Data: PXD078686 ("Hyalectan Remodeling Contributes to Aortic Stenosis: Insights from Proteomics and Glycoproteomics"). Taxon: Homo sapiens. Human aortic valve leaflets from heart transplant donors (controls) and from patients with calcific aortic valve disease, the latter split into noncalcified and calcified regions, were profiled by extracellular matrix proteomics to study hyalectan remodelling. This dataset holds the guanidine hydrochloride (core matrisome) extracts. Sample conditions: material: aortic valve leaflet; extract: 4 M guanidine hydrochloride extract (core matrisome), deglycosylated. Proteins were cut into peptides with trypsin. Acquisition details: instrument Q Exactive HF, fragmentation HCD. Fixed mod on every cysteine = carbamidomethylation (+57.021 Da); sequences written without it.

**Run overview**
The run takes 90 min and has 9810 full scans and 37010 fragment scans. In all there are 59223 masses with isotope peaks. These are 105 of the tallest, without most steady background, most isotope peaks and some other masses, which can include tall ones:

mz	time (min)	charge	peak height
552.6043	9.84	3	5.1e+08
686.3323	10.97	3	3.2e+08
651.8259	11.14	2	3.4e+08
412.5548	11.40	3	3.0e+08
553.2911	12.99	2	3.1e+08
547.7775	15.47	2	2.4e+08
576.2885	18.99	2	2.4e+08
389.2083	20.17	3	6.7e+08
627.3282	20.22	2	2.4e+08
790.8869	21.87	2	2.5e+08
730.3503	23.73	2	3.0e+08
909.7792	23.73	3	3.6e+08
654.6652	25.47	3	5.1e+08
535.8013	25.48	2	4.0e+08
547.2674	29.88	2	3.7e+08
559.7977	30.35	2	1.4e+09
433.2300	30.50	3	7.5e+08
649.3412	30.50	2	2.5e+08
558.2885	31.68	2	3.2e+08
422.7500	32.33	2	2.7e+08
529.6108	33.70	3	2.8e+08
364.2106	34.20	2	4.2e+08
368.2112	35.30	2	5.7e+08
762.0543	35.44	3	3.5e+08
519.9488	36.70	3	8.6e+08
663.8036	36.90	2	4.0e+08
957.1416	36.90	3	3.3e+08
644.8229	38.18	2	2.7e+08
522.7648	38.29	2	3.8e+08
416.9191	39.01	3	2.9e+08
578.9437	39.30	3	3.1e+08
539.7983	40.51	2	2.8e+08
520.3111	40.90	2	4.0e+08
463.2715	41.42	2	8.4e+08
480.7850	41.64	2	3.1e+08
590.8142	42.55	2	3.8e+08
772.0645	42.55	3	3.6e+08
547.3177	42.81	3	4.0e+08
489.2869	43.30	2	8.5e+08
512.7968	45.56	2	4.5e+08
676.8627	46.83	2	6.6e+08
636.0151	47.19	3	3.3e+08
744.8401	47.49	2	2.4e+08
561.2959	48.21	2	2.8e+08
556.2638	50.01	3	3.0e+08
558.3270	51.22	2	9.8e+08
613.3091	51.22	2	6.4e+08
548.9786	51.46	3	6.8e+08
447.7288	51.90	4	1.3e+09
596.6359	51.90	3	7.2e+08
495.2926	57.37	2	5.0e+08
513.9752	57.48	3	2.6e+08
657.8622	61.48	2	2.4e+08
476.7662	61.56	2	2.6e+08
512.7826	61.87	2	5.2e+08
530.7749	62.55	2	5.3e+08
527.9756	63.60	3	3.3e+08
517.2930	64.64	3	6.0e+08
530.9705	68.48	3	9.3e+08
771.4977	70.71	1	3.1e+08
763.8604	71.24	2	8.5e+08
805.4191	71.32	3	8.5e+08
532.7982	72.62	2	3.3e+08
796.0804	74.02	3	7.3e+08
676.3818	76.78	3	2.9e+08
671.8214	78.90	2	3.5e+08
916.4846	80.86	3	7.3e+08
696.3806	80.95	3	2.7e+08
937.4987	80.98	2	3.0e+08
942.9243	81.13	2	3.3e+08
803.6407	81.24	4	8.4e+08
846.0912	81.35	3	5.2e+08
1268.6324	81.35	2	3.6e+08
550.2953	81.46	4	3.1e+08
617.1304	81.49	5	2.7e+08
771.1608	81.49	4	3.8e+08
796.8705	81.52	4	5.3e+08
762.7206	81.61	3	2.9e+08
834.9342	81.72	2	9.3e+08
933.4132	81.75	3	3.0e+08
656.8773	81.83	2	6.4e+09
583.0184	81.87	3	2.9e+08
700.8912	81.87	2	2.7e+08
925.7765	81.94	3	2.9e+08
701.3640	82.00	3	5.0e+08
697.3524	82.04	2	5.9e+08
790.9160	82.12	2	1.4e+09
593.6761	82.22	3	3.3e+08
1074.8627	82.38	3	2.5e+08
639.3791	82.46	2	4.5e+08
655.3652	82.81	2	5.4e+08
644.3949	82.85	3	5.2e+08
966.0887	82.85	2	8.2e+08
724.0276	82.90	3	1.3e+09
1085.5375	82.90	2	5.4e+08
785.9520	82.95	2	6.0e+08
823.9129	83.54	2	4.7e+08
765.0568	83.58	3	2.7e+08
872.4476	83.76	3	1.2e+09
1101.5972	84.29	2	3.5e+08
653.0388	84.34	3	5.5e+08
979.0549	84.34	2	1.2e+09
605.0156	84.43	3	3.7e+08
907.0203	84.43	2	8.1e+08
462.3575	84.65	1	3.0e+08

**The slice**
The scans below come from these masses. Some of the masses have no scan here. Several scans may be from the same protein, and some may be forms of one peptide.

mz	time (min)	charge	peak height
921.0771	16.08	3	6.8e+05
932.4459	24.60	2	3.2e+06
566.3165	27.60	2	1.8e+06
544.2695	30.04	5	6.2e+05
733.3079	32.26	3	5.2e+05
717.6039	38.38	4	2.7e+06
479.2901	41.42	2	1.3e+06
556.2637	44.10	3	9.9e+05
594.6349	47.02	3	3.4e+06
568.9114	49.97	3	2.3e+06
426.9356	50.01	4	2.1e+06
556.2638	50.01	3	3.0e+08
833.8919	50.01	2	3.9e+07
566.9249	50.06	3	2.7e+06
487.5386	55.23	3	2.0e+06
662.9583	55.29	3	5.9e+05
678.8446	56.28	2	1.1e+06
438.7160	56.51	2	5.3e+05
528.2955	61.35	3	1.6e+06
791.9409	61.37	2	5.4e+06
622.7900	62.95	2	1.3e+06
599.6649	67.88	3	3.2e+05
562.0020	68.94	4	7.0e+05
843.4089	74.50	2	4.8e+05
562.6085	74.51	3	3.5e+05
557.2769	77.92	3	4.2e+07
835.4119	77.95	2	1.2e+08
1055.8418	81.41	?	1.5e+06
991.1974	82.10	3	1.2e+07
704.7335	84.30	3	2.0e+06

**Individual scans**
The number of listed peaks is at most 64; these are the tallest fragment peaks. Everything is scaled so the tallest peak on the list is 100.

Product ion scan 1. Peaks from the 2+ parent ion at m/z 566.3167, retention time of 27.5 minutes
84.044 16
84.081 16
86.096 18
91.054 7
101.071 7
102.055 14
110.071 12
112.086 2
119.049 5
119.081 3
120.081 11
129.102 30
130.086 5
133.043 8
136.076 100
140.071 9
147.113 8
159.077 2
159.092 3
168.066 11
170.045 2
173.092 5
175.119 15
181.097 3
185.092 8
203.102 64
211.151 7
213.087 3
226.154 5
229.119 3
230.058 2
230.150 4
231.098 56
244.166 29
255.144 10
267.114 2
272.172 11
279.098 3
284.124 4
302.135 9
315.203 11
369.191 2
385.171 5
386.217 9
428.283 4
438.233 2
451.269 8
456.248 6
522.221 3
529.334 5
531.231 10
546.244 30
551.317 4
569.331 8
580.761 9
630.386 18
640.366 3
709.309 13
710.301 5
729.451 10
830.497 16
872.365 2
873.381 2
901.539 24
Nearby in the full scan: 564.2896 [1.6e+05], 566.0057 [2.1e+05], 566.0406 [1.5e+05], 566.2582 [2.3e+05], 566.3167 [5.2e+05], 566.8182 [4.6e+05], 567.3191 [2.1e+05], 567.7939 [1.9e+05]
Identified fragments: {"y1 +K": 147.113, "y2 +P": 244.166, "y3 +A": 315.203, "y4 +L": 428.283, "y5 +T": 529.334, "y6 +T": 630.386, "y7 +V": 729.451, "y8 +T": 830.497, "y9 +A": 901.539, "y9²⁺": 451.269, "b2 +TE": 231.098, "b3 +A": 302.135, "y1-H2O": 129.102, "y1-NH3": 130.086, "y2-H2O": 226.154, "b2-H2O": 213.087, "b3-H2O": 284.124, "b4-H2O": 385.171, "a2": 203.102, "internal AT": 173.092, "immonium E-H2O": 84.044, "immonium K-NH3": 84.081, "immonium L/I": 86.096, "immonium E": 102.055}
Possible identities:
- TEATVTTLAPK (near certain, 99%)
From: Isoform 4 of Target of Nesh-SH3 (ABI3BP, Q7Z7G0-4)

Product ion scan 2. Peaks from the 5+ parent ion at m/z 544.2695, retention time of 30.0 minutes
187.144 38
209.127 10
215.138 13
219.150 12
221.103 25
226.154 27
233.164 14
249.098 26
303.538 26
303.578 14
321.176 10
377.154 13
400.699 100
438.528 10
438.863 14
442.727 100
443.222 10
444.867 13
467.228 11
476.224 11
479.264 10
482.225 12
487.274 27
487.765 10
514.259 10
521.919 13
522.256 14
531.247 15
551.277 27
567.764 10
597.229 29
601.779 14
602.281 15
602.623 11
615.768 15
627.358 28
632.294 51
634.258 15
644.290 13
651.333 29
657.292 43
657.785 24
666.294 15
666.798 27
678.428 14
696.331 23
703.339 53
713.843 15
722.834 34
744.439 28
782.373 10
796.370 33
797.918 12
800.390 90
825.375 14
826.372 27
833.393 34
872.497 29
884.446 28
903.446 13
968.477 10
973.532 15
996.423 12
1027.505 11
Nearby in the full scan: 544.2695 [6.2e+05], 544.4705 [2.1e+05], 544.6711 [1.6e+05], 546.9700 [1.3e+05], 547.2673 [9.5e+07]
Identified fragments: {"y3 +SSK": 321.176, "y6 +SSH": 632.294, "y7 +A": 703.339, "y8 +P": 800.390, "y8²⁺": 400.699, "y11 +GGL": 1027.505, "y11²⁺": 514.259, "b2 +[Gln->pyro-Glu]-QH": 249.098, "b3 +Q": 377.154, "b6 +GAE": 634.258, "b9 +HPQ": 996.423, "b11²⁺ +PH": 615.768, "b12²⁺ +T": 666.294, "b13²⁺ +L": 722.834, "b13³⁺": 482.225, "b14²⁺ +F": 796.370, "b14³⁺": 531.247, "b17³⁺ +VGG": 602.281, "y8-H2O": 782.373, "b12-H2O²⁺": 657.292, "b12-NH3²⁺": 657.785, "b13-H2O²⁺": 713.843, "a2": 221.103, "internal TL-CO": 187.144, "internal TL": 215.138}
Possible identities:
- [Gln->pyro-Glu]-QHQGAEHPQPHTLFVGGLPASSHSSK (near certain, 99%)
From: Laminin subunit alpha-5 (LAMA5, O15230)

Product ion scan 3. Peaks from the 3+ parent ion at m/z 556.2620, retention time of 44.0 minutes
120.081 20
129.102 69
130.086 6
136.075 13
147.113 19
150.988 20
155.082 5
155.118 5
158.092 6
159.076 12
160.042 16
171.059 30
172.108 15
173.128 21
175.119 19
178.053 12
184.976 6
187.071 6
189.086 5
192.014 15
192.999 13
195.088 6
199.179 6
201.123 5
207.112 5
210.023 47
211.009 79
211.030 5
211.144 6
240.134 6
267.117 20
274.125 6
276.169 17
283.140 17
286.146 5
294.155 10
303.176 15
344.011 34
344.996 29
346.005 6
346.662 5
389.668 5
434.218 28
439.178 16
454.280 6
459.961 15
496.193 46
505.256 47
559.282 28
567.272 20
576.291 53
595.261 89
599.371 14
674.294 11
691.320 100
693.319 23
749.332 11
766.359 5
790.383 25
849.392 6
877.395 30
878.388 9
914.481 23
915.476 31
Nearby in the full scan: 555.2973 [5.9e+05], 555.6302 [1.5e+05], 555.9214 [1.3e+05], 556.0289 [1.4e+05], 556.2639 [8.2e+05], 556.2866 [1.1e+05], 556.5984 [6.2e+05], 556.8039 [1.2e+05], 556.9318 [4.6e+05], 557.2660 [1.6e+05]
Identified fragments: {"y1 +R": 175.119, "y3 +AG": 303.176, "y4 +M": 434.218, "y5 +A": 505.256, "y6 +A": 576.291, "y7 +D": 691.320, "y8 +V": 790.383, "b3 +DWH": 439.178, "b4 +G": 496.193, "b5 +V": 595.261, "b6²⁺ +P": 346.662, "b7 +G": 749.332, "b8 +Q": 877.395, "y1-NH3": 158.092, "a5": 567.272, "internal PGQ": 283.140, "internal HGV": 294.155}
Possible identities:
- DWHGVPGQVDAAMAGR (near certain, 99%)
From: Vitronectin (VTN, P04004)

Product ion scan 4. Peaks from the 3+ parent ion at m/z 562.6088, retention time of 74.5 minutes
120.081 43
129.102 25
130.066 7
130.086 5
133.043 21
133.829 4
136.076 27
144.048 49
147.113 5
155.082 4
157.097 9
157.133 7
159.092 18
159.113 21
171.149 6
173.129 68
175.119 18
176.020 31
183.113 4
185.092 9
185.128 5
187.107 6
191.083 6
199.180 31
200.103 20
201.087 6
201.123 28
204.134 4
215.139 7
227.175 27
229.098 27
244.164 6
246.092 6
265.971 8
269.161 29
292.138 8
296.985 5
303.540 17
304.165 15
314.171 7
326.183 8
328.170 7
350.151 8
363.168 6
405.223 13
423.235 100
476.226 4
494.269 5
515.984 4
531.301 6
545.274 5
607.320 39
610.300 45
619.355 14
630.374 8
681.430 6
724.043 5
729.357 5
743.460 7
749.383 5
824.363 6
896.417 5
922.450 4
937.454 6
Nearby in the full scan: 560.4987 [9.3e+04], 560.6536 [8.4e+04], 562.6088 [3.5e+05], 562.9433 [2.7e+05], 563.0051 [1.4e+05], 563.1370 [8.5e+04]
Identified fragments: {"y2 +HL": 269.161, "y3 +G": 326.183, "y4 +P": 423.235, "y5 +A": 494.269, "y6 +P[Oxidation]": 607.320, "y6²⁺": 304.165, "y8 +GC": 824.363, "y9 +L": 937.454, "b2 +SI": 201.123, "y4-H2O": 405.223, "b2-H2O": 183.113, "b5-H2O": 545.274, "a2": 173.129, "a3": 244.164, "internal AQY": 363.168, "internal P[Oxidation]APGH": 476.226, "immonium C(cam)": 133.043, "immonium Y": 136.076, "immonium W": 159.092}
Possible identities:
- SIAQYWLGCP[Oxidation]APGHL (very likely, 90%)
From: Vitronectin (VTN, P04004)

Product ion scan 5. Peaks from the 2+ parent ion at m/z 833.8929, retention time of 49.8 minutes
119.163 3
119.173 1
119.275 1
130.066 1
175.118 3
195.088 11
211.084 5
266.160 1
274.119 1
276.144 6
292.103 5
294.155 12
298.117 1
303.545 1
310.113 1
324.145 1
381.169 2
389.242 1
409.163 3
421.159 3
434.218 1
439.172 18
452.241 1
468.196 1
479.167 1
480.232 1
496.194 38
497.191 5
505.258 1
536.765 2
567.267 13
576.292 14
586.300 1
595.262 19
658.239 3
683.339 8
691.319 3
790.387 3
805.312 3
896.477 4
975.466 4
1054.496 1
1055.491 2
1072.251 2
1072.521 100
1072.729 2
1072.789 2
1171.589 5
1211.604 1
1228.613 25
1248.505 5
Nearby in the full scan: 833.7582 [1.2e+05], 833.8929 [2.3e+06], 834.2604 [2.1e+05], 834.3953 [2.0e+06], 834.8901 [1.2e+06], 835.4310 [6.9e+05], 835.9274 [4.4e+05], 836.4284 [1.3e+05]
The same neutral mass as scan 3, at another charge, but 6 min later. The peaks in common include that scan's b4, b5, y1, y4, y5, y6, y7 and y8.
Identified fragments: {"y1 +R": 175.118, "y4 +MAG": 434.218, "y5 +A": 505.258, "y6 +A": 576.292, "y7 +D": 691.319, "y8 +V": 790.387, "y10 +GQ": 975.466, "y11 +P": 1072.521, "y11²⁺": 536.765, "y12 +V": 1171.589, "y12²⁺": 586.300, "y13 +G": 1228.613, "y14²⁺ +H": 683.339, "b3 +DWH": 439.172, "b4 +G": 496.194, "b5 +V": 595.262, "y11-NH3": 1055.491, "b3-H2O": 421.159, "a2": 274.119, "a4": 468.196, "a5": 567.267, "internal HG": 195.088, "internal HGV": 294.155, "internal WH": 324.145, "internal WHG": 381.169, "internal WHGV": 480.232}
Possible identities:
- DWHGVPGQVDAAMAGR (near certain, 99%)
From: Vitronectin (VTN, P04004)

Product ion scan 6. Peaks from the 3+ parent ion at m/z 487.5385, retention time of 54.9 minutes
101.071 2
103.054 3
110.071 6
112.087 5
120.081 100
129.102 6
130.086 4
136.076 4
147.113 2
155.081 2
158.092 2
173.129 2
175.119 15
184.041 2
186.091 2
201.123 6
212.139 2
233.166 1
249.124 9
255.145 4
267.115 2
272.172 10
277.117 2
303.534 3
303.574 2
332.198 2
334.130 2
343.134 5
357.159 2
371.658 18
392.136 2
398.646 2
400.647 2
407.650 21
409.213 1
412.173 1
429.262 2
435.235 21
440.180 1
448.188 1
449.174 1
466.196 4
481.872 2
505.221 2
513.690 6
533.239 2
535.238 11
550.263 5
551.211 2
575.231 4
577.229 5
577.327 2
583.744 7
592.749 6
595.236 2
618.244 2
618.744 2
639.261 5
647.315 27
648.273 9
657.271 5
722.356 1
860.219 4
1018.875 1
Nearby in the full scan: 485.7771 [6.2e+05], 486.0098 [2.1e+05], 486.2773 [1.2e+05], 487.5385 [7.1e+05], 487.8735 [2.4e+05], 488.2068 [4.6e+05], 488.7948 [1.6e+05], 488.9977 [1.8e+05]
Identified fragments: {"y1 +R": 175.119, "y2 +P": 272.172, "y3 +Y": 435.235, "y4 +D": 550.263, "y5 +P": 647.315, "y6²⁺ +D[Cation:Ca]": 400.647, "y9²⁺ +GVL": 535.238, "y9³⁺": 357.159, "y10²⁺ +D": 592.749, "y11²⁺ +E": 657.271, "b2 +FE": 277.117, "y1-NH3": 158.092, "y2-NH3": 255.145, "y4-NH3": 533.239, "y6-NH3²⁺": 392.136, "y7-H2O²⁺": 448.188, "y10-H2O²⁺": 583.744, "a2": 249.124, "immonium R-NH3": 112.087, "immonium F": 120.081, "immonium Y": 136.076}
Possible identities:
- FEDGVLDPDYPR + a calcium ion in place of two protons (+37.947 Da) (site open) (very likely, 90%)
From: Vitronectin (VTN, P04004)

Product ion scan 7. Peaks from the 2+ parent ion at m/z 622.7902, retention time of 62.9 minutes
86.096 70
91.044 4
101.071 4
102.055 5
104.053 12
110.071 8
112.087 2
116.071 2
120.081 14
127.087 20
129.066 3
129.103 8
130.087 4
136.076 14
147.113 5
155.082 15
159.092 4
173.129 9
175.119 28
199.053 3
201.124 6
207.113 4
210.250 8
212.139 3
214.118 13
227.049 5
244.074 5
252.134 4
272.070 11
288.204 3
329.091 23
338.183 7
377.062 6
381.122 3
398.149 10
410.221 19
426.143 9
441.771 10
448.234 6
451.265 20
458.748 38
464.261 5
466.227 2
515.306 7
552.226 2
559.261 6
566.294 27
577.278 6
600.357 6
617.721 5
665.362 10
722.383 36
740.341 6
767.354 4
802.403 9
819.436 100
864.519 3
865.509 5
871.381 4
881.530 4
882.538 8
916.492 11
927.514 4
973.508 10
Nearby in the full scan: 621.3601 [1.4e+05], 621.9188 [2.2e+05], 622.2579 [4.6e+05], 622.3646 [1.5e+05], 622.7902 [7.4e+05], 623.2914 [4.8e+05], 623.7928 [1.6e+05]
Identified fragments: {"y1 +R": 175.119, "y2 +Y": 338.183, "y3 +L": 451.265, "y4 +D": 566.294, "y5 +V": 665.362, "y6 +G": 722.383, "y7 +P": 819.436, "y7²⁺": 410.221, "y8 +P": 916.492, "y8²⁺": 458.748, "y9 +G": 973.508, "b2 +CQ[Ammonia-loss]": 272.070, "b3 +G": 329.091, "b4 +P": 426.143, "y7-NH3": 802.403, "a2": 244.074, "a4": 398.149, "internal GP-CO": 127.087, "internal GP": 155.082, "internal GPP": 252.134, "internal PPGVD": 466.227, "immonium L/I": 86.096, "immonium R-NH3": 112.087, "immonium Y": 136.076}
Possible identities:
- CQ[Ammonia-loss]GPPGVDLYR (very likely, 90%)
From: Platelet glycoprotein VI (GP6, Q9HCN6)

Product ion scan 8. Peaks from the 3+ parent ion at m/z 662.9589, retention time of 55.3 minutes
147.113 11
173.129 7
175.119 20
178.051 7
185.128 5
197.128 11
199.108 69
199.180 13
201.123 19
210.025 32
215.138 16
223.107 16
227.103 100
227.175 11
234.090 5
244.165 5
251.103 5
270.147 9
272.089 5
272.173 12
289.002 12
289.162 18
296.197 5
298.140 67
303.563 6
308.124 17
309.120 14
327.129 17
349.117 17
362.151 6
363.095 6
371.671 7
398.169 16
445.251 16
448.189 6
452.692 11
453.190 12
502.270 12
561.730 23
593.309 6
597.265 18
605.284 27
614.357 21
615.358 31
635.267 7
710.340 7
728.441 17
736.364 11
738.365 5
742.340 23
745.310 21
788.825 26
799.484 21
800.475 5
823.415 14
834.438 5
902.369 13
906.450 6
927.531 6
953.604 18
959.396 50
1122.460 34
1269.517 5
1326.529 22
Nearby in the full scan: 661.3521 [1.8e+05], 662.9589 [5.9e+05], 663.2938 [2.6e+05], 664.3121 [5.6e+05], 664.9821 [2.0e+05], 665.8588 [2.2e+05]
Identified fragments: {"y1 +R": 175.119, "y3 +GG": 289.162, "y5 +GV": 445.251, "y6 +C": 605.284, "y7 +H": 742.340, "y7²⁺": 371.671, "y8 +C": 902.369, "y9 +G": 959.396, "y10 +Y": 1122.460, "y10²⁺": 561.730, "y11 +F": 1269.517, "y11²⁺": 635.267, "y12 +G": 1326.529, "y13²⁺ +Y": 745.310, "y14²⁺ +S": 788.825, "b2 +[Delta:H(2)C(2)]-EA": 227.103, "b3 +A": 298.140, "a2": 199.108, "a3": 270.147, "internal LS-CO": 173.129, "internal AL": 185.128, "internal LS": 201.123, "internal SY-CO": 223.107, "internal SY": 251.103, "internal SYG": 308.124}
Possible identities:
- [Delta:H(2)C(2)]-EAALSYGFYGCHCGVGGR (very likely, 90%)
From: Phospholipase A2, membrane associated (PLA2G2A, P14555)

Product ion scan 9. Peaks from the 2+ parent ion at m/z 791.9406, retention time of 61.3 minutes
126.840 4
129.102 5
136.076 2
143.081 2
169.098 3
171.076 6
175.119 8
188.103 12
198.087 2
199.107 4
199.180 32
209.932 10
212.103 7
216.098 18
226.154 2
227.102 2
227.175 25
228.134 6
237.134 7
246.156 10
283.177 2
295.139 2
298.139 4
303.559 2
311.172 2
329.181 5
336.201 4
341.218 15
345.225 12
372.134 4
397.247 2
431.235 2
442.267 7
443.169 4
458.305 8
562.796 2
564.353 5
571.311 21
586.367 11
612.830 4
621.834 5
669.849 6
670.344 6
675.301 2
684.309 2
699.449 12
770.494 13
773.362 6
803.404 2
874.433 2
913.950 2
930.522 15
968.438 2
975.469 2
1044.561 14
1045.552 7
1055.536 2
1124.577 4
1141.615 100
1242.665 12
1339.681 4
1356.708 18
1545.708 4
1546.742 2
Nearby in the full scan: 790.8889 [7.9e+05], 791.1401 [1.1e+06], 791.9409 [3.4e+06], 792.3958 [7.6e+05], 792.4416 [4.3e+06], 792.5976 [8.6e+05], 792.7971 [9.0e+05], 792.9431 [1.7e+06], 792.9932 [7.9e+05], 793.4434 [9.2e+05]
Identified fragments: {"y1 +R": 175.119, "y2 +A": 246.156, "y3 +V": 345.225, "y4 +I": 458.305, "y5 +Q": 586.367, "y6 +L": 699.449, "y7 +A": 770.494, "y8 +C": 930.522, "y9 +N": 1044.561, "y10 +P": 1141.615, "y10²⁺": 571.311, "y11 +T": 1242.665, "y11²⁺": 621.834, "y12 +N": 1356.708, "b2 +IL": 227.175, "b3 +N": 341.218, "b4 +T": 442.267, "y10-NH3": 1124.577, "y10-NH3²⁺": 562.796, "y11-H2O²⁺": 612.830, "y12-NH3": 1339.681, "y12-H2O²⁺": 669.849, "y12-NH3²⁺": 670.344, "a2": 199.180, "internal NT-CO": 188.103, "internal NT-H2O": 198.087, "internal TP": 199.107, "internal PN": 212.103, "internal NT": 216.098, "internal LN": 228.134, "internal LNT-H2O": 311.172, "internal LNT": 329.181, "internal PNC": 372.134, "internal PNCA": 443.169, "internal PNCALQ": 684.309}
Possible identities:
- ILNTPNCALQIVAR (near certain, 99%)
From: Stromal cell-derived factor 1 (CXCL12, P48061)

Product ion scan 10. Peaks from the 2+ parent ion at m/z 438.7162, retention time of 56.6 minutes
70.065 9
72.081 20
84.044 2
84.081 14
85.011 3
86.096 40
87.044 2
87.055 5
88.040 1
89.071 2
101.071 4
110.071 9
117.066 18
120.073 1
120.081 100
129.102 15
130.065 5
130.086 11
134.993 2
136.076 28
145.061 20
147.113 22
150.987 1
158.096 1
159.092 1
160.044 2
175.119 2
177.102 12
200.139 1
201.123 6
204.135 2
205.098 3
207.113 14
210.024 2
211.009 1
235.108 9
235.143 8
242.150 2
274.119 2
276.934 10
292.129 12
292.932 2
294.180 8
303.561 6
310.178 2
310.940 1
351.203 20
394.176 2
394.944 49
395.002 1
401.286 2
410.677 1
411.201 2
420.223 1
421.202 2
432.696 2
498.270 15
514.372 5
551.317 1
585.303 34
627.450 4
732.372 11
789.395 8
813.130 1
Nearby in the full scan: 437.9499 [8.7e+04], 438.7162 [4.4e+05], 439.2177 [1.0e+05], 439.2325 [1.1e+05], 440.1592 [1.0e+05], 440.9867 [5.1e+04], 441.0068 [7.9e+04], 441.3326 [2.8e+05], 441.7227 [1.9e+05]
Identified fragments: {"y1 +K": 147.113, "y2 +F": 294.180, "y3 +G": 351.203, "y4 +F": 498.270, "y5 +S": 585.303, "y6 +F": 732.372, "y7 +G": 789.395, "b2 +SG": 145.061, "b3 +F": 292.129, "y1-H2O": 129.102, "y1-NH3": 130.086, "b3-H2O": 274.119, "a2": 117.066, "internal GF-CO": 177.102, "internal GF": 205.098, "internal FS-CO": 207.113, "internal FS": 235.108, "immonium K-NH3": 84.081, "immonium F": 120.081}
Possible identities:
- SGFSFGFK (near certain, 99%)
From: Complement component C8 beta chain (C8B, P07358)

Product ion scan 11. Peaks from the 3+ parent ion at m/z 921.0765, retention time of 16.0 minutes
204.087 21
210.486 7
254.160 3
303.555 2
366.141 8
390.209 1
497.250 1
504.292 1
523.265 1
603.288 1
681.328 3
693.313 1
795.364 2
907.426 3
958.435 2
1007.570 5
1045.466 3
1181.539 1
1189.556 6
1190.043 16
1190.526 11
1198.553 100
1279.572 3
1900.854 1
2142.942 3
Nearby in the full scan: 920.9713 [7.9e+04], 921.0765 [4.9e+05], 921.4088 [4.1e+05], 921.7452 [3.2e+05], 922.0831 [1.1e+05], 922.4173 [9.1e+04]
Identified fragments: none
Possible identities: unassigned

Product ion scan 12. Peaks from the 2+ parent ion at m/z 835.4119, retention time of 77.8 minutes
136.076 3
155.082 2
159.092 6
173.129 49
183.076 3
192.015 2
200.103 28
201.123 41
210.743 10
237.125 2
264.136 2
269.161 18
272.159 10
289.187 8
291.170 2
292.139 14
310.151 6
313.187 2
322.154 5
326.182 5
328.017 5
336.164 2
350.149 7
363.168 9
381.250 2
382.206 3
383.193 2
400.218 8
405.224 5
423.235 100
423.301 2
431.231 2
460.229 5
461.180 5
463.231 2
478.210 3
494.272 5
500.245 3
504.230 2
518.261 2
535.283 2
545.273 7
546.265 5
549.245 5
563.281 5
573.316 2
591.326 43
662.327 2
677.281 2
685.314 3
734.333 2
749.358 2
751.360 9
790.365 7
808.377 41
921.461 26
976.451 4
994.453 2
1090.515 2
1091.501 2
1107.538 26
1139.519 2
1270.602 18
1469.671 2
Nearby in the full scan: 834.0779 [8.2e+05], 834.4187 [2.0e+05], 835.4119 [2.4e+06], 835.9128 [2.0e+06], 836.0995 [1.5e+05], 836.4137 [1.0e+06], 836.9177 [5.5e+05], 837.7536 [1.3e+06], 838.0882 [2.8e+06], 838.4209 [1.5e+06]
Relative to scan 4, the neutral mass is about 16.00 Da lighter. The peaks in common include scan 4's b2, y2, y3, y4 and y5. Shifted by that mass: that scan's y6 to 591.326, y8 to 808.377, y9 to 921.461.
Identified fragments: {"y2 +HL": 269.161, "y3 +G": 326.182, "y4 +P": 423.235, "y5 +A": 494.272, "y6 +P": 591.326, "y7 +C": 751.360, "y8 +G": 808.377, "y9 +L": 921.461, "y10 +W": 1107.538, "y11 +Y": 1270.602, "b2 +SI": 201.123, "b3 +A": 272.159, "b4 +Q": 400.218, "b5 +Y": 563.281, "b6 +W": 749.358, "y4-H2O": 405.224, "b4-H2O": 382.206, "b4-NH3": 383.193, "b5-H2O": 545.273, "a2": 173.129, "a5": 535.283, "internal PG": 155.082, "internal AQ": 200.103, "internal PGH": 292.139, "internal IAQ": 313.187, "internal YW-CO": 322.154, "internal YW": 350.149, "internal AQY": 363.168, "internal PAPGH": 460.229, "internal YWL": 463.231, "internal QYW": 478.210, "internal AQYW": 549.245, "immonium Y": 136.076, "immonium W": 159.092}
Possible identities:
- SIAQYWLGCPAPGHL (near certain, 99%)
From: Vitronectin (VTN, P04004)

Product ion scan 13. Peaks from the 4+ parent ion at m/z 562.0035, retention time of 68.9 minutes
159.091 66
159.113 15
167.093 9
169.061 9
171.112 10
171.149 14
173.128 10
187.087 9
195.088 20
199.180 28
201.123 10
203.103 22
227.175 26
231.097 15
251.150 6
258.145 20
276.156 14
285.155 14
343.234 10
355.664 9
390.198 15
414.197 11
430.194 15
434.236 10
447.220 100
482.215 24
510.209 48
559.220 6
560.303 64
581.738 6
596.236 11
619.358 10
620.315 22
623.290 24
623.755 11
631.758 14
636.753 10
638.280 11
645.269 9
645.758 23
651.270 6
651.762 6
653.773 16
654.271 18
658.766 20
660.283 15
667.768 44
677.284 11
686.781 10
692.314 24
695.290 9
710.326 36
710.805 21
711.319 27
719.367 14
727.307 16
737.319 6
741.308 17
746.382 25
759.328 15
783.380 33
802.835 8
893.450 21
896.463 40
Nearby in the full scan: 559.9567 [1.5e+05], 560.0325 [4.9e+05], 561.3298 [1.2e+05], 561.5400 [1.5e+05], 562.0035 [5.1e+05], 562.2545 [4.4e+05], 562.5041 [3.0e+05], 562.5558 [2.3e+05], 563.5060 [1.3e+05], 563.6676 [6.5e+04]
Identified fragments: {"y2 +EK": 276.156, "y3 +N": 390.198, "y4 +G": 447.220, "y5 +L": 560.303, "y6 +W": 746.382, "y7 +F": 893.450, "y11²⁺": 660.283, "y12²⁺ +T": 710.805, "y13²⁺ +P": 759.328, "y2-H2O": 258.145, "y3-NH3²⁺": 187.087, "y4-NH3": 430.194, "y11-H2O²⁺": 651.270, "y11-NH3²⁺": 651.762, "b2-H2O": 169.061, "b5-H2O": 510.209, "b6-H2O": 623.290, "b7-H2O": 710.326, "b7-H2O²⁺": 355.664, "b13-H2O²⁺": 667.768, "b14-H2O²⁺": 741.308, "internal GH-CO": 167.093, "internal LG": 171.112, "internal LS-CO": 173.128, "internal GH": 195.088, "internal LS": 201.123, "internal TT": 203.103, "internal HL": 251.150, "internal LGN": 285.155, "internal LGNE": 414.197, "immonium W": 159.091}
Possible identities:
- EGFGHLSPTGTTEFWLGNEK + a calcium ion in place of two protons (+37.947 Da) (site open) (very likely, 90%)
From: Fibrinogen gamma chain (FGG, P02679)

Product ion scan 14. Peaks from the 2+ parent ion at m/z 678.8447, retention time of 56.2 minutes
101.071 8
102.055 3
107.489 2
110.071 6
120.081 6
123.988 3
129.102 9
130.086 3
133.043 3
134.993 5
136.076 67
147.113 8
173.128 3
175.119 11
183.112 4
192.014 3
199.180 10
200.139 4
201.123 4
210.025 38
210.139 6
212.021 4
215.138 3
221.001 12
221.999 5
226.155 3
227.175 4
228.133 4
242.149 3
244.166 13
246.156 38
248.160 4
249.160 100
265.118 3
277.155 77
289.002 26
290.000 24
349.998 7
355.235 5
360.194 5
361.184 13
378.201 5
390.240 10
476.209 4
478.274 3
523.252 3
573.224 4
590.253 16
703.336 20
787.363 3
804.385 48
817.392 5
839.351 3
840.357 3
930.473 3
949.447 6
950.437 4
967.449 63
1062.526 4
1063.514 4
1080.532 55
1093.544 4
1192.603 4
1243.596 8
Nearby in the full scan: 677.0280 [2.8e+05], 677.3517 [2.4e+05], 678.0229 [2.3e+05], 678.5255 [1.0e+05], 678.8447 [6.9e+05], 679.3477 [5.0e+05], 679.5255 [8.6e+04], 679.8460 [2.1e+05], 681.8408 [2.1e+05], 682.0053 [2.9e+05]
Identified fragments: {"y1 +R": 175.119, "y2 +A": 246.156, "y3 +N[Deamidated]": 361.184, "y4 +D": 476.209, "y5 +N": 590.253, "y6 +L": 703.336, "y7 +T": 804.385, "y8 +Y": 967.449, "y9 +L": 1080.532, "y10 +Y": 1243.596, "b2 +IY": 277.155, "b3 +L": 390.240, "y5-NH3": 573.224, "y7-NH3": 787.363, "y9-H2O": 1062.526, "y9-NH3": 1063.514, "a2": 249.160, "internal LN-CO": 200.139, "internal TL": 215.138, "internal LN": 228.133, "internal YT": 265.118, "internal LYT-H2O": 360.194, "internal LYT": 378.201, "immonium Y": 136.076}
Possible identities:
- IYLYTLNDN[Deamidated]AR (near certain, 99%)
From: Fibronectin (FN1, P02751)

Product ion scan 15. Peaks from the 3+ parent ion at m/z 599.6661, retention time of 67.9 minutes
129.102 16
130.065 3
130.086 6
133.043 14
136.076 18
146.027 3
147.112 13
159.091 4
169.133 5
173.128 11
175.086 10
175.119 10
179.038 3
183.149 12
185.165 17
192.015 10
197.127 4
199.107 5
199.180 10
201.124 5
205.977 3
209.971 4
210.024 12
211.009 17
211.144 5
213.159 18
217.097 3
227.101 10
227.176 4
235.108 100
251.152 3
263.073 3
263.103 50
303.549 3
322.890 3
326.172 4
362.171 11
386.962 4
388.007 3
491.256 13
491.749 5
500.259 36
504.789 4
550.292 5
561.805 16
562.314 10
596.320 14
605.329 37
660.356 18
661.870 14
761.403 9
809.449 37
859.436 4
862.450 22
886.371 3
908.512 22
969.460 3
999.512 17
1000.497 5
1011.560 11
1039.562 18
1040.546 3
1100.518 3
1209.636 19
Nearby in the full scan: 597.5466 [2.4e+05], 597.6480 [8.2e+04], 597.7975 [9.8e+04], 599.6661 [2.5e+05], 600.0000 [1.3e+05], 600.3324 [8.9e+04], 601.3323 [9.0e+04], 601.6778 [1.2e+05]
Identified fragments: {"y1 +K": 147.112, "y6": 660.356, "y7 +T": 761.403, "y8 +T": 862.450, "y9 +H": 999.512, "y9²⁺": 500.259, "y11 +PL": 1209.636, "y11²⁺": 605.329, "y12²⁺ +I": 661.870, "b2 +DF": 263.103, "b3 +V": 362.171, "y1-H2O": 129.102, "y1-NH3": 130.086, "y9-H2O²⁺": 491.256, "y9-NH3²⁺": 491.749, "y11-H2O²⁺": 596.320, "a2": 235.108, "internal IP-CO": 183.149, "internal VI-CO": 185.165, "internal TP": 199.107, "internal II-CO": 199.180, "internal IP": 211.144, "internal VI": 213.159, "internal PE": 227.101, "internal II": 227.176, "internal LH": 251.152}
Possible identities:
- DFVIIPLHTTPETSVK (near certain, 99%)
From: Deoxyribonuclease gamma (DNASE1L3, Q13609)

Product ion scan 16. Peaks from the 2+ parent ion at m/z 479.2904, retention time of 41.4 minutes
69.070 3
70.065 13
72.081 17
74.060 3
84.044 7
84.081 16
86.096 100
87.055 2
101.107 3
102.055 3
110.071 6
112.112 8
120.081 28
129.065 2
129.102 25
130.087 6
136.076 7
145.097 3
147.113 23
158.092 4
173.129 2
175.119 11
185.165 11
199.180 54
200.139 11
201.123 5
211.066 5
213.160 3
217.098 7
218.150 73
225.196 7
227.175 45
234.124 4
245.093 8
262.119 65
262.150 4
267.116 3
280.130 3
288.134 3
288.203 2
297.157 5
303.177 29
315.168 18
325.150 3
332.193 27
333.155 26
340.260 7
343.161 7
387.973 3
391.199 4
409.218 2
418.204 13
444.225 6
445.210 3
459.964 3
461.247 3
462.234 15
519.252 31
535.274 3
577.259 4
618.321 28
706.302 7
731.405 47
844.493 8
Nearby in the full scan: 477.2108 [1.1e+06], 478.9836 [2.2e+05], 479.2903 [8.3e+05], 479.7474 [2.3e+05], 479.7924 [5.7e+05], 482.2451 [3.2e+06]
Identified fragments: {"y1 +R": 175.119, "y3 +GA": 303.177, "y4 +D": 418.204, "y5 +T": 519.252, "y6 +V": 618.321, "y7 +L": 731.405, "y8 +L": 844.493, "b2 +IL": 227.175, "b3 +L": 340.260, "y1-NH3": 158.092, "a2": 199.180, "internal GA": 129.065, "internal VT-CO": 173.129, "internal LV-CO": 185.165, "internal VT": 201.123, "internal LV": 213.160, "immonium V": 72.081, "immonium T": 74.060, "immonium L/I": 86.096}
Possible identities:
- ILLVTDGAR (near certain, 99%)
From: Laminin subunit alpha-5 (LAMA5, O15230)

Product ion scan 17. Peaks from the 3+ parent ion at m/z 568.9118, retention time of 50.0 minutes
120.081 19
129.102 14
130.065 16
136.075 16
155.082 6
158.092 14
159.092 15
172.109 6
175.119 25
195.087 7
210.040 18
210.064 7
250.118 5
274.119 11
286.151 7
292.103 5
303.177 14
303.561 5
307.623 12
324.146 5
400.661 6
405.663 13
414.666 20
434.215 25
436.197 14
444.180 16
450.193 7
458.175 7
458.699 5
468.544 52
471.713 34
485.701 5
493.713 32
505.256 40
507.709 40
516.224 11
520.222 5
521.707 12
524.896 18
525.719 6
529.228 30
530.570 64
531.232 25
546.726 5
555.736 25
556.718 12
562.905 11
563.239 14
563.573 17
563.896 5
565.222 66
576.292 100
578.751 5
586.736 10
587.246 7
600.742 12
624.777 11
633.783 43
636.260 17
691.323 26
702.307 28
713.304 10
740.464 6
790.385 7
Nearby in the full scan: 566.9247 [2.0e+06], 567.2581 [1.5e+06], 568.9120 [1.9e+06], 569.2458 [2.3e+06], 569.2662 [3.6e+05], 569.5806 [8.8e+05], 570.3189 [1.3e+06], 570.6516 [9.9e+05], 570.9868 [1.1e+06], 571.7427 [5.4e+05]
Identified fragments: none
Possible identities: unassigned

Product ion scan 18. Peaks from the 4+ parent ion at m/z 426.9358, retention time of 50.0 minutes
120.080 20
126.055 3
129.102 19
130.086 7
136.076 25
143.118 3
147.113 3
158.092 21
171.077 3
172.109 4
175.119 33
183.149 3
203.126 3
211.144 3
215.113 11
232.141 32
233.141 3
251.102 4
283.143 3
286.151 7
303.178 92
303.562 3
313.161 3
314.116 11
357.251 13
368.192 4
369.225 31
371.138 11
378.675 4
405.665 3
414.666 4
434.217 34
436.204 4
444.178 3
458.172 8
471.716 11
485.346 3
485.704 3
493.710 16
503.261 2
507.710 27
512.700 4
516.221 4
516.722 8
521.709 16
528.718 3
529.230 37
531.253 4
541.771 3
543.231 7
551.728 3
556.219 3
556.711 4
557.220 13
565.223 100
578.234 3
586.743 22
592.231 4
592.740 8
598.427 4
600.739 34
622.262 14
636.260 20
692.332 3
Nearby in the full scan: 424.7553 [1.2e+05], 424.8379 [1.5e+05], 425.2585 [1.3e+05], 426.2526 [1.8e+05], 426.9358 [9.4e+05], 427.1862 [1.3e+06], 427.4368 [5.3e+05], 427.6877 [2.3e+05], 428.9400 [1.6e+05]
Relative to scan 3, this peptide measures about 37.95 Da heavier. Shared peaks include that scan's y1, y3 and y4.
Identified fragments: {"y1 +R": 175.119, "y2 +G": 232.141, "y3 +A": 303.178, "y4 +M": 434.217, "b8²⁺": 458.172, "b9²⁺ +V": 507.710, "b10²⁺ +D": 565.223, "b11²⁺ +A": 600.739, "b12²⁺ +A": 636.260, "y1-NH3": 158.092, "y2-NH3": 215.113, "y3-NH3": 286.151, "b10-H2O²⁺": 556.219, "b10-NH3²⁺": 556.711, "b11-NH3²⁺": 592.231}
Possible identities:
- DWHGVPGQVDAAMAGR, carrying a calcium ion in place of two protons (+37.947 Da) at an undetermined site (very likely, 90%)
From: Vitronectin (VTN, P04004)

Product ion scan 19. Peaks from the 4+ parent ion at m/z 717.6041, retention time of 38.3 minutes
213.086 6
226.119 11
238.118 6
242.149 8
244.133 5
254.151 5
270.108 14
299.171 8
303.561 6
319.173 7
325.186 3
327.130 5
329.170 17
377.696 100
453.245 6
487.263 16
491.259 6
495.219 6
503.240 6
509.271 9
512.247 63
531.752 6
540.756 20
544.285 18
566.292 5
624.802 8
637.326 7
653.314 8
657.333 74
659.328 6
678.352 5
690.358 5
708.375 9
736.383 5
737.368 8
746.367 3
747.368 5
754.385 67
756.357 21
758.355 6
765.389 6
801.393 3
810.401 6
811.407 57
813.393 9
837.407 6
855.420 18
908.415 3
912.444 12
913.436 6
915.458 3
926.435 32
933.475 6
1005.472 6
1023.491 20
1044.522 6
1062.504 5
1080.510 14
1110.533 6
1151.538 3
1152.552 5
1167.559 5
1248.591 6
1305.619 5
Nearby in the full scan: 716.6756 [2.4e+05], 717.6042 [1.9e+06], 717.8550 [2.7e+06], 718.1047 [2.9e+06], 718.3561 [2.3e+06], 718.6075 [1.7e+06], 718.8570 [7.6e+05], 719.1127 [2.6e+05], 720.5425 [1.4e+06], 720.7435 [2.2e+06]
Identified fragments: none
Possible identities: no reliable match

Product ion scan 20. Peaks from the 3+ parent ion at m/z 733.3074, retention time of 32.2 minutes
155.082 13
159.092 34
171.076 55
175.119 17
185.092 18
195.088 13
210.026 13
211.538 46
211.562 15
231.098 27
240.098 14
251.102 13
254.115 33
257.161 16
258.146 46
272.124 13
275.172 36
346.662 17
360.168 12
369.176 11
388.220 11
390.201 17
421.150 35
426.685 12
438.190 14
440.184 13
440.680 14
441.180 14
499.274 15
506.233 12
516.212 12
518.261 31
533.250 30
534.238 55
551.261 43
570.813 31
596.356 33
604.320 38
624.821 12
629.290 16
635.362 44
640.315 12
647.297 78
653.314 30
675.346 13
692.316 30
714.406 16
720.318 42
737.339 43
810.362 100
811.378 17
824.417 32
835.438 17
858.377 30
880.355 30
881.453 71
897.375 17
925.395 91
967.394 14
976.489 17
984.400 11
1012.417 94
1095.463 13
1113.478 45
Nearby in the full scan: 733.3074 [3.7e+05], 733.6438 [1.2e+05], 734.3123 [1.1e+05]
Identified fragments: {"y2 +QK": 275.172, "y3 +D": 390.201, "y4 +Q": 518.261, "y5 +E": 647.297, "y6 +Y": 810.362, "y7 +N[Deamidated]": 925.395, "y8 +S": 1012.417, "y9 +T": 1113.478, "b5": 551.261, "b6 +W": 737.339, "b6²⁺": 369.176, "b7 +C": 897.375, "b8 +S": 984.400, "y2-H2O": 257.161, "y2-NH3": 258.146, "y5-H2O": 629.290, "y9-H2O": 1095.463, "b4-NH3": 421.150, "b5-H2O": 533.250, "b5-NH3": 534.238, "b6-NH3": 720.318, "b6-H2O²⁺": 360.168, "b7-NH3": 880.355, "b7-H2O²⁺": 440.184, "b7-NH3²⁺": 440.680, "b8-NH3": 967.394, "internal GH": 195.088, "immonium W": 159.092, "b7-NH3²⁺ 13C": 441.180}
Possible identities:
- QDGHLWCSTTSN[Deamidated]YEQDQK (near certain, 99%)
From: Fibronectin (FN1, P02751)

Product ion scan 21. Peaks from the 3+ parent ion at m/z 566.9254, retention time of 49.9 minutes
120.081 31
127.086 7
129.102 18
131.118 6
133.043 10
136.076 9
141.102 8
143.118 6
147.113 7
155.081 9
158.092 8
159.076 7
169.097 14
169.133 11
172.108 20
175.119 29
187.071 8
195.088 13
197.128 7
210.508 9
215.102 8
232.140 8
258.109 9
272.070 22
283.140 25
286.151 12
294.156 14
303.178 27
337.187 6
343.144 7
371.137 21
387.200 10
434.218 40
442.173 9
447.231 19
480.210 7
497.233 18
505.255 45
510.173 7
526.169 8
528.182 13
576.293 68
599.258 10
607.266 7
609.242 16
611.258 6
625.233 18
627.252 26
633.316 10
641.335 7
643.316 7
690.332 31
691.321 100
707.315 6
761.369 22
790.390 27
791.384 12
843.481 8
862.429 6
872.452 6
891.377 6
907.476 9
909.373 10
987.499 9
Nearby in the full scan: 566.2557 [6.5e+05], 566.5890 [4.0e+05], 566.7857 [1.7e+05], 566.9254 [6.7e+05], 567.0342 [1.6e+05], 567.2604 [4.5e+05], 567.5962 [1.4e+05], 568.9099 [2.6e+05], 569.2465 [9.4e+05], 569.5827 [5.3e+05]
Against scan 5, the neutral mass is about 31.98 Da heavier. Shared peaks include that scan's y1, y4, y5, y6, y7 and y8. Shifted by that mass: scan 5's b4 to 528.182, b5 to 627.252.
Identified fragments: {"y1 +R": 175.119, "y2 +G": 232.140, "y3 +A": 303.178, "y4 +M": 434.218, "y5 +A": 505.255, "y6 +A": 576.293, "y7 +D": 691.321, "y8 +V": 790.390, "b4": 528.182, "b5 +V": 627.252, "y1-NH3": 158.092, "y3-NH3": 286.151, "b4-H2O": 510.173, "b5-H2O": 609.242, "b8-H2O": 891.377, "a5": 599.258, "internal PG-CO": 127.086, "internal PG": 155.081, "internal DA-CO": 159.076, "internal VP-CO": 169.133, "internal DA": 187.071, "internal HG": 195.088, "internal VP": 197.128, "internal VD": 215.102, "internal DAA": 258.109, "internal PGQ": 283.140, "internal HGV": 294.156, "internal PGQVD": 497.233}
Possible identities:
- DW[Dioxidation]HGVPGQVDAAMAGR (very likely, 85%)
From: Vitronectin (VTN, P04004)

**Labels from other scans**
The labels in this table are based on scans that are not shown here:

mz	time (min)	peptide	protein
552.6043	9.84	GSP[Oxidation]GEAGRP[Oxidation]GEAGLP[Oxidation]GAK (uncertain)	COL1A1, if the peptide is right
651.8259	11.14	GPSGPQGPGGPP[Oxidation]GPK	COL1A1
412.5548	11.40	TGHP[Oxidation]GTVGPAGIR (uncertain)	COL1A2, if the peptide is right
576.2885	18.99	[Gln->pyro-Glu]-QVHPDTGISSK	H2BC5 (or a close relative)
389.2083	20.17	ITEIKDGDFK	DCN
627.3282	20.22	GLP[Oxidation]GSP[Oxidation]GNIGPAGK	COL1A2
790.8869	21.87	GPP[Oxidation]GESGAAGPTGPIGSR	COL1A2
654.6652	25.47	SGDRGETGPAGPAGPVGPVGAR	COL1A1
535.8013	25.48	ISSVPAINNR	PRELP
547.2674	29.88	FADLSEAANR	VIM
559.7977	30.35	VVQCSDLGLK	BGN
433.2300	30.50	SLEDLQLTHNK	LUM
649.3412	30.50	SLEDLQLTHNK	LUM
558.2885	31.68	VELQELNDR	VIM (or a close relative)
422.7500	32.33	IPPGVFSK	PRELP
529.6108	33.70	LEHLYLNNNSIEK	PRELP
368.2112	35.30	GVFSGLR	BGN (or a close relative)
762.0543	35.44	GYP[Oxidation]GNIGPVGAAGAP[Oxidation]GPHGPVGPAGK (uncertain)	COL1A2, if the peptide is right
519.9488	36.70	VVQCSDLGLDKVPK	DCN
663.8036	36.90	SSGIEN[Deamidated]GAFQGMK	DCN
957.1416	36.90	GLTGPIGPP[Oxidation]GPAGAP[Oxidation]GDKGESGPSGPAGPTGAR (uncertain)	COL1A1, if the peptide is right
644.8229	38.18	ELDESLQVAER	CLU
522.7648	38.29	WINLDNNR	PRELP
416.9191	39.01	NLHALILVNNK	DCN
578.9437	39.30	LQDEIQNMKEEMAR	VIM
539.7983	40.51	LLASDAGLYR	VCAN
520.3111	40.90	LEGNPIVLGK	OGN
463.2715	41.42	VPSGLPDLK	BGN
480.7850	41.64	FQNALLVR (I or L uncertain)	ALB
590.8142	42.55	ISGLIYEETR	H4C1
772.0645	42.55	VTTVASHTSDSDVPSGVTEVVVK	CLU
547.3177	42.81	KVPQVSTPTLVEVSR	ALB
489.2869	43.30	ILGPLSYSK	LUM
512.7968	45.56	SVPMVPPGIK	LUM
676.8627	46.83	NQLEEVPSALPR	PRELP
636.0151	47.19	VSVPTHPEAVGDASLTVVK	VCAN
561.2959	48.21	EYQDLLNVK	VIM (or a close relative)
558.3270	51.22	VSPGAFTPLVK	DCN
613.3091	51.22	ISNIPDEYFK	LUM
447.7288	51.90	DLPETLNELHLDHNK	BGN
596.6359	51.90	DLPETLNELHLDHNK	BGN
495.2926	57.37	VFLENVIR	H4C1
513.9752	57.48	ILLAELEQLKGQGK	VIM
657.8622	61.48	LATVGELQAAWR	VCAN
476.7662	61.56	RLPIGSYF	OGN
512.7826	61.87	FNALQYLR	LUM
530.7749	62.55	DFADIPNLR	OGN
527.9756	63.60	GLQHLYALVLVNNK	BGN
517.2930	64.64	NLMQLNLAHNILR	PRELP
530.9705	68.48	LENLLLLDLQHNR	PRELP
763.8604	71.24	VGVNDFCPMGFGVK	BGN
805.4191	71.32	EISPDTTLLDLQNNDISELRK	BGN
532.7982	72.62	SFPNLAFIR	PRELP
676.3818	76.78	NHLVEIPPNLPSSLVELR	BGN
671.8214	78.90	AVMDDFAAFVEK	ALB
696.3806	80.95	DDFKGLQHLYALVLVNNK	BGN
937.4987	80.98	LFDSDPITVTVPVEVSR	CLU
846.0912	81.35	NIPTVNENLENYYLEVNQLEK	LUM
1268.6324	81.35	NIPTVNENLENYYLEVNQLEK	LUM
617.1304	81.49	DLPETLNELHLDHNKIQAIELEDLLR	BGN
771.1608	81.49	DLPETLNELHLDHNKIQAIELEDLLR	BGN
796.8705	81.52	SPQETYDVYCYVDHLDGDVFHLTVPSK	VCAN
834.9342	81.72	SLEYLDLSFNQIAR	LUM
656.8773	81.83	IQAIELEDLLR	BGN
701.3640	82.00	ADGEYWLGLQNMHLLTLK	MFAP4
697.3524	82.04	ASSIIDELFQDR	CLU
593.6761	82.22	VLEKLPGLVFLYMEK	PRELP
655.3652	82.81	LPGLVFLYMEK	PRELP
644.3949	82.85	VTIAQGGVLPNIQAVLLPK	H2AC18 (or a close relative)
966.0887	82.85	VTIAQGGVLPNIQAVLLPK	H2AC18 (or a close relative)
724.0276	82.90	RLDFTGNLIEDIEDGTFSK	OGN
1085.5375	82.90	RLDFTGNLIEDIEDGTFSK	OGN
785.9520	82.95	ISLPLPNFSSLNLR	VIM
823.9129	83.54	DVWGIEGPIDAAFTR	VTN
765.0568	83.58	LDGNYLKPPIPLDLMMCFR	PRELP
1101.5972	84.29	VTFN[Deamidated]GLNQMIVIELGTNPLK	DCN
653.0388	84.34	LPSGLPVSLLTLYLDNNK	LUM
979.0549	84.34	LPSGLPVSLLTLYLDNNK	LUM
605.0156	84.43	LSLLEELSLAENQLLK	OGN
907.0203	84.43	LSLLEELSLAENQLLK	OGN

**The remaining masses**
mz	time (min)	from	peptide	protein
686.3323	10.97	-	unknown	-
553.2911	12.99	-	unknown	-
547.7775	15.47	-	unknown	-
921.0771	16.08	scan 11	unknown	-
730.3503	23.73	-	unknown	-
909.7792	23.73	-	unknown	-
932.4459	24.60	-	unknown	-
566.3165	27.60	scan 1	TEATVTTLAPK	ABI3BP
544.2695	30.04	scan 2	[Gln->pyro-Glu]-QHQGAEHPQPHTLFVGGLPASSHSSK	LAMA5
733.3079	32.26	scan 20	QDGHLWCSTTSN[Deamidated]YEQDQK	FN1
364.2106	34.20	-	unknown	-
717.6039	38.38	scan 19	unknown	-
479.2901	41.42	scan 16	ILLVTDGAR	LAMA5
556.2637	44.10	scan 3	DWHGVPGQVDAAMAGR	VTN
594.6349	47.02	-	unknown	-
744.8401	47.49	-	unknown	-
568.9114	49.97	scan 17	unknown	-
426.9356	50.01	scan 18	DWHGVPGQVDAAMAGR + a calcium ion in place of two protons (+37.947 Da) (site open)	VTN
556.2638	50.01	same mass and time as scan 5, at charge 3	DWHGVPGQVDAAMAGR	VTN
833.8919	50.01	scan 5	DWHGVPGQVDAAMAGR	VTN
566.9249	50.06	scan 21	DW[Dioxidation]HGVPGQVDAAMAGR	VTN
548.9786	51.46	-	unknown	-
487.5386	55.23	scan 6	FEDGVLDPDYPR, carrying a calcium ion in place of two protons (+37.947 Da) at an undetermined site	VTN
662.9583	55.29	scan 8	[Delta:H(2)C(2)]-EAALSYGFYGCHCGVGGR	PLA2G2A
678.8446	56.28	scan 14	IYLYTLNDN[Deamidated]AR	FN1
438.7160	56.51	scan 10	SGFSFGFK	C8B
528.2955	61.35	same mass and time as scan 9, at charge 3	ILNTPNCALQIVAR	CXCL12
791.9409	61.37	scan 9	ILNTPNCALQIVAR	CXCL12
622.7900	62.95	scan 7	CQ[Ammonia-loss]GPPGVDLYR	GP6
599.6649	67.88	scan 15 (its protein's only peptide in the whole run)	DFVIIPLHTTPETSVK	DNASE1L3 (rests on one peptide)
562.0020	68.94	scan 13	EGFGHLSPTGTTEFWLGNEK with a calcium ion in place of two protons (+37.947 Da); the site is not settled	FGG
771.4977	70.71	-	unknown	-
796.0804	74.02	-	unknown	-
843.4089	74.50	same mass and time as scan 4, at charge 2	SIAQYWLGCP[Oxidation]APGHL	VTN
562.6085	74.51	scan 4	SIAQYWLGCP[Oxidation]APGHL	VTN
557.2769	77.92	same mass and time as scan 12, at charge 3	SIAQYWLGCPAPGHL	VTN
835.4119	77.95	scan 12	SIAQYWLGCPAPGHL	VTN
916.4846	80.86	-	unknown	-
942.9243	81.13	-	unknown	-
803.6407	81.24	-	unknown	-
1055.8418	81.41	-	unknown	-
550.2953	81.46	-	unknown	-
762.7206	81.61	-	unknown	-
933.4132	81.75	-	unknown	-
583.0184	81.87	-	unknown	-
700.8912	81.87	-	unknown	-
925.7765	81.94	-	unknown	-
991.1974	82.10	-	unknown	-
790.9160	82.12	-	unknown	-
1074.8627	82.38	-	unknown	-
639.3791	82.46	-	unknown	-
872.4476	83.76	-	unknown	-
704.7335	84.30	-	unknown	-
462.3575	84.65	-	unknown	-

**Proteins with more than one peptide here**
- Scans 2 and 16: 2 peptides of Laminin subunit alpha-5 (LAMA5, O15230). These scans cover residues 3437-3445 and 3455-3480 of its 3695 residues.
- Scans 3, 4, 5, 6, 12, 18 and 21: 3 peptides of Vitronectin (VTN, P04004). These scans cover residues 230-241, 338-353 and 464-478 of its 478 residues.
- Scans 14 and 20: 2 peptides of Fibronectin (FN1, P02751). These scans cover residues 380-397 and 1972-1982 of its 2477 residues.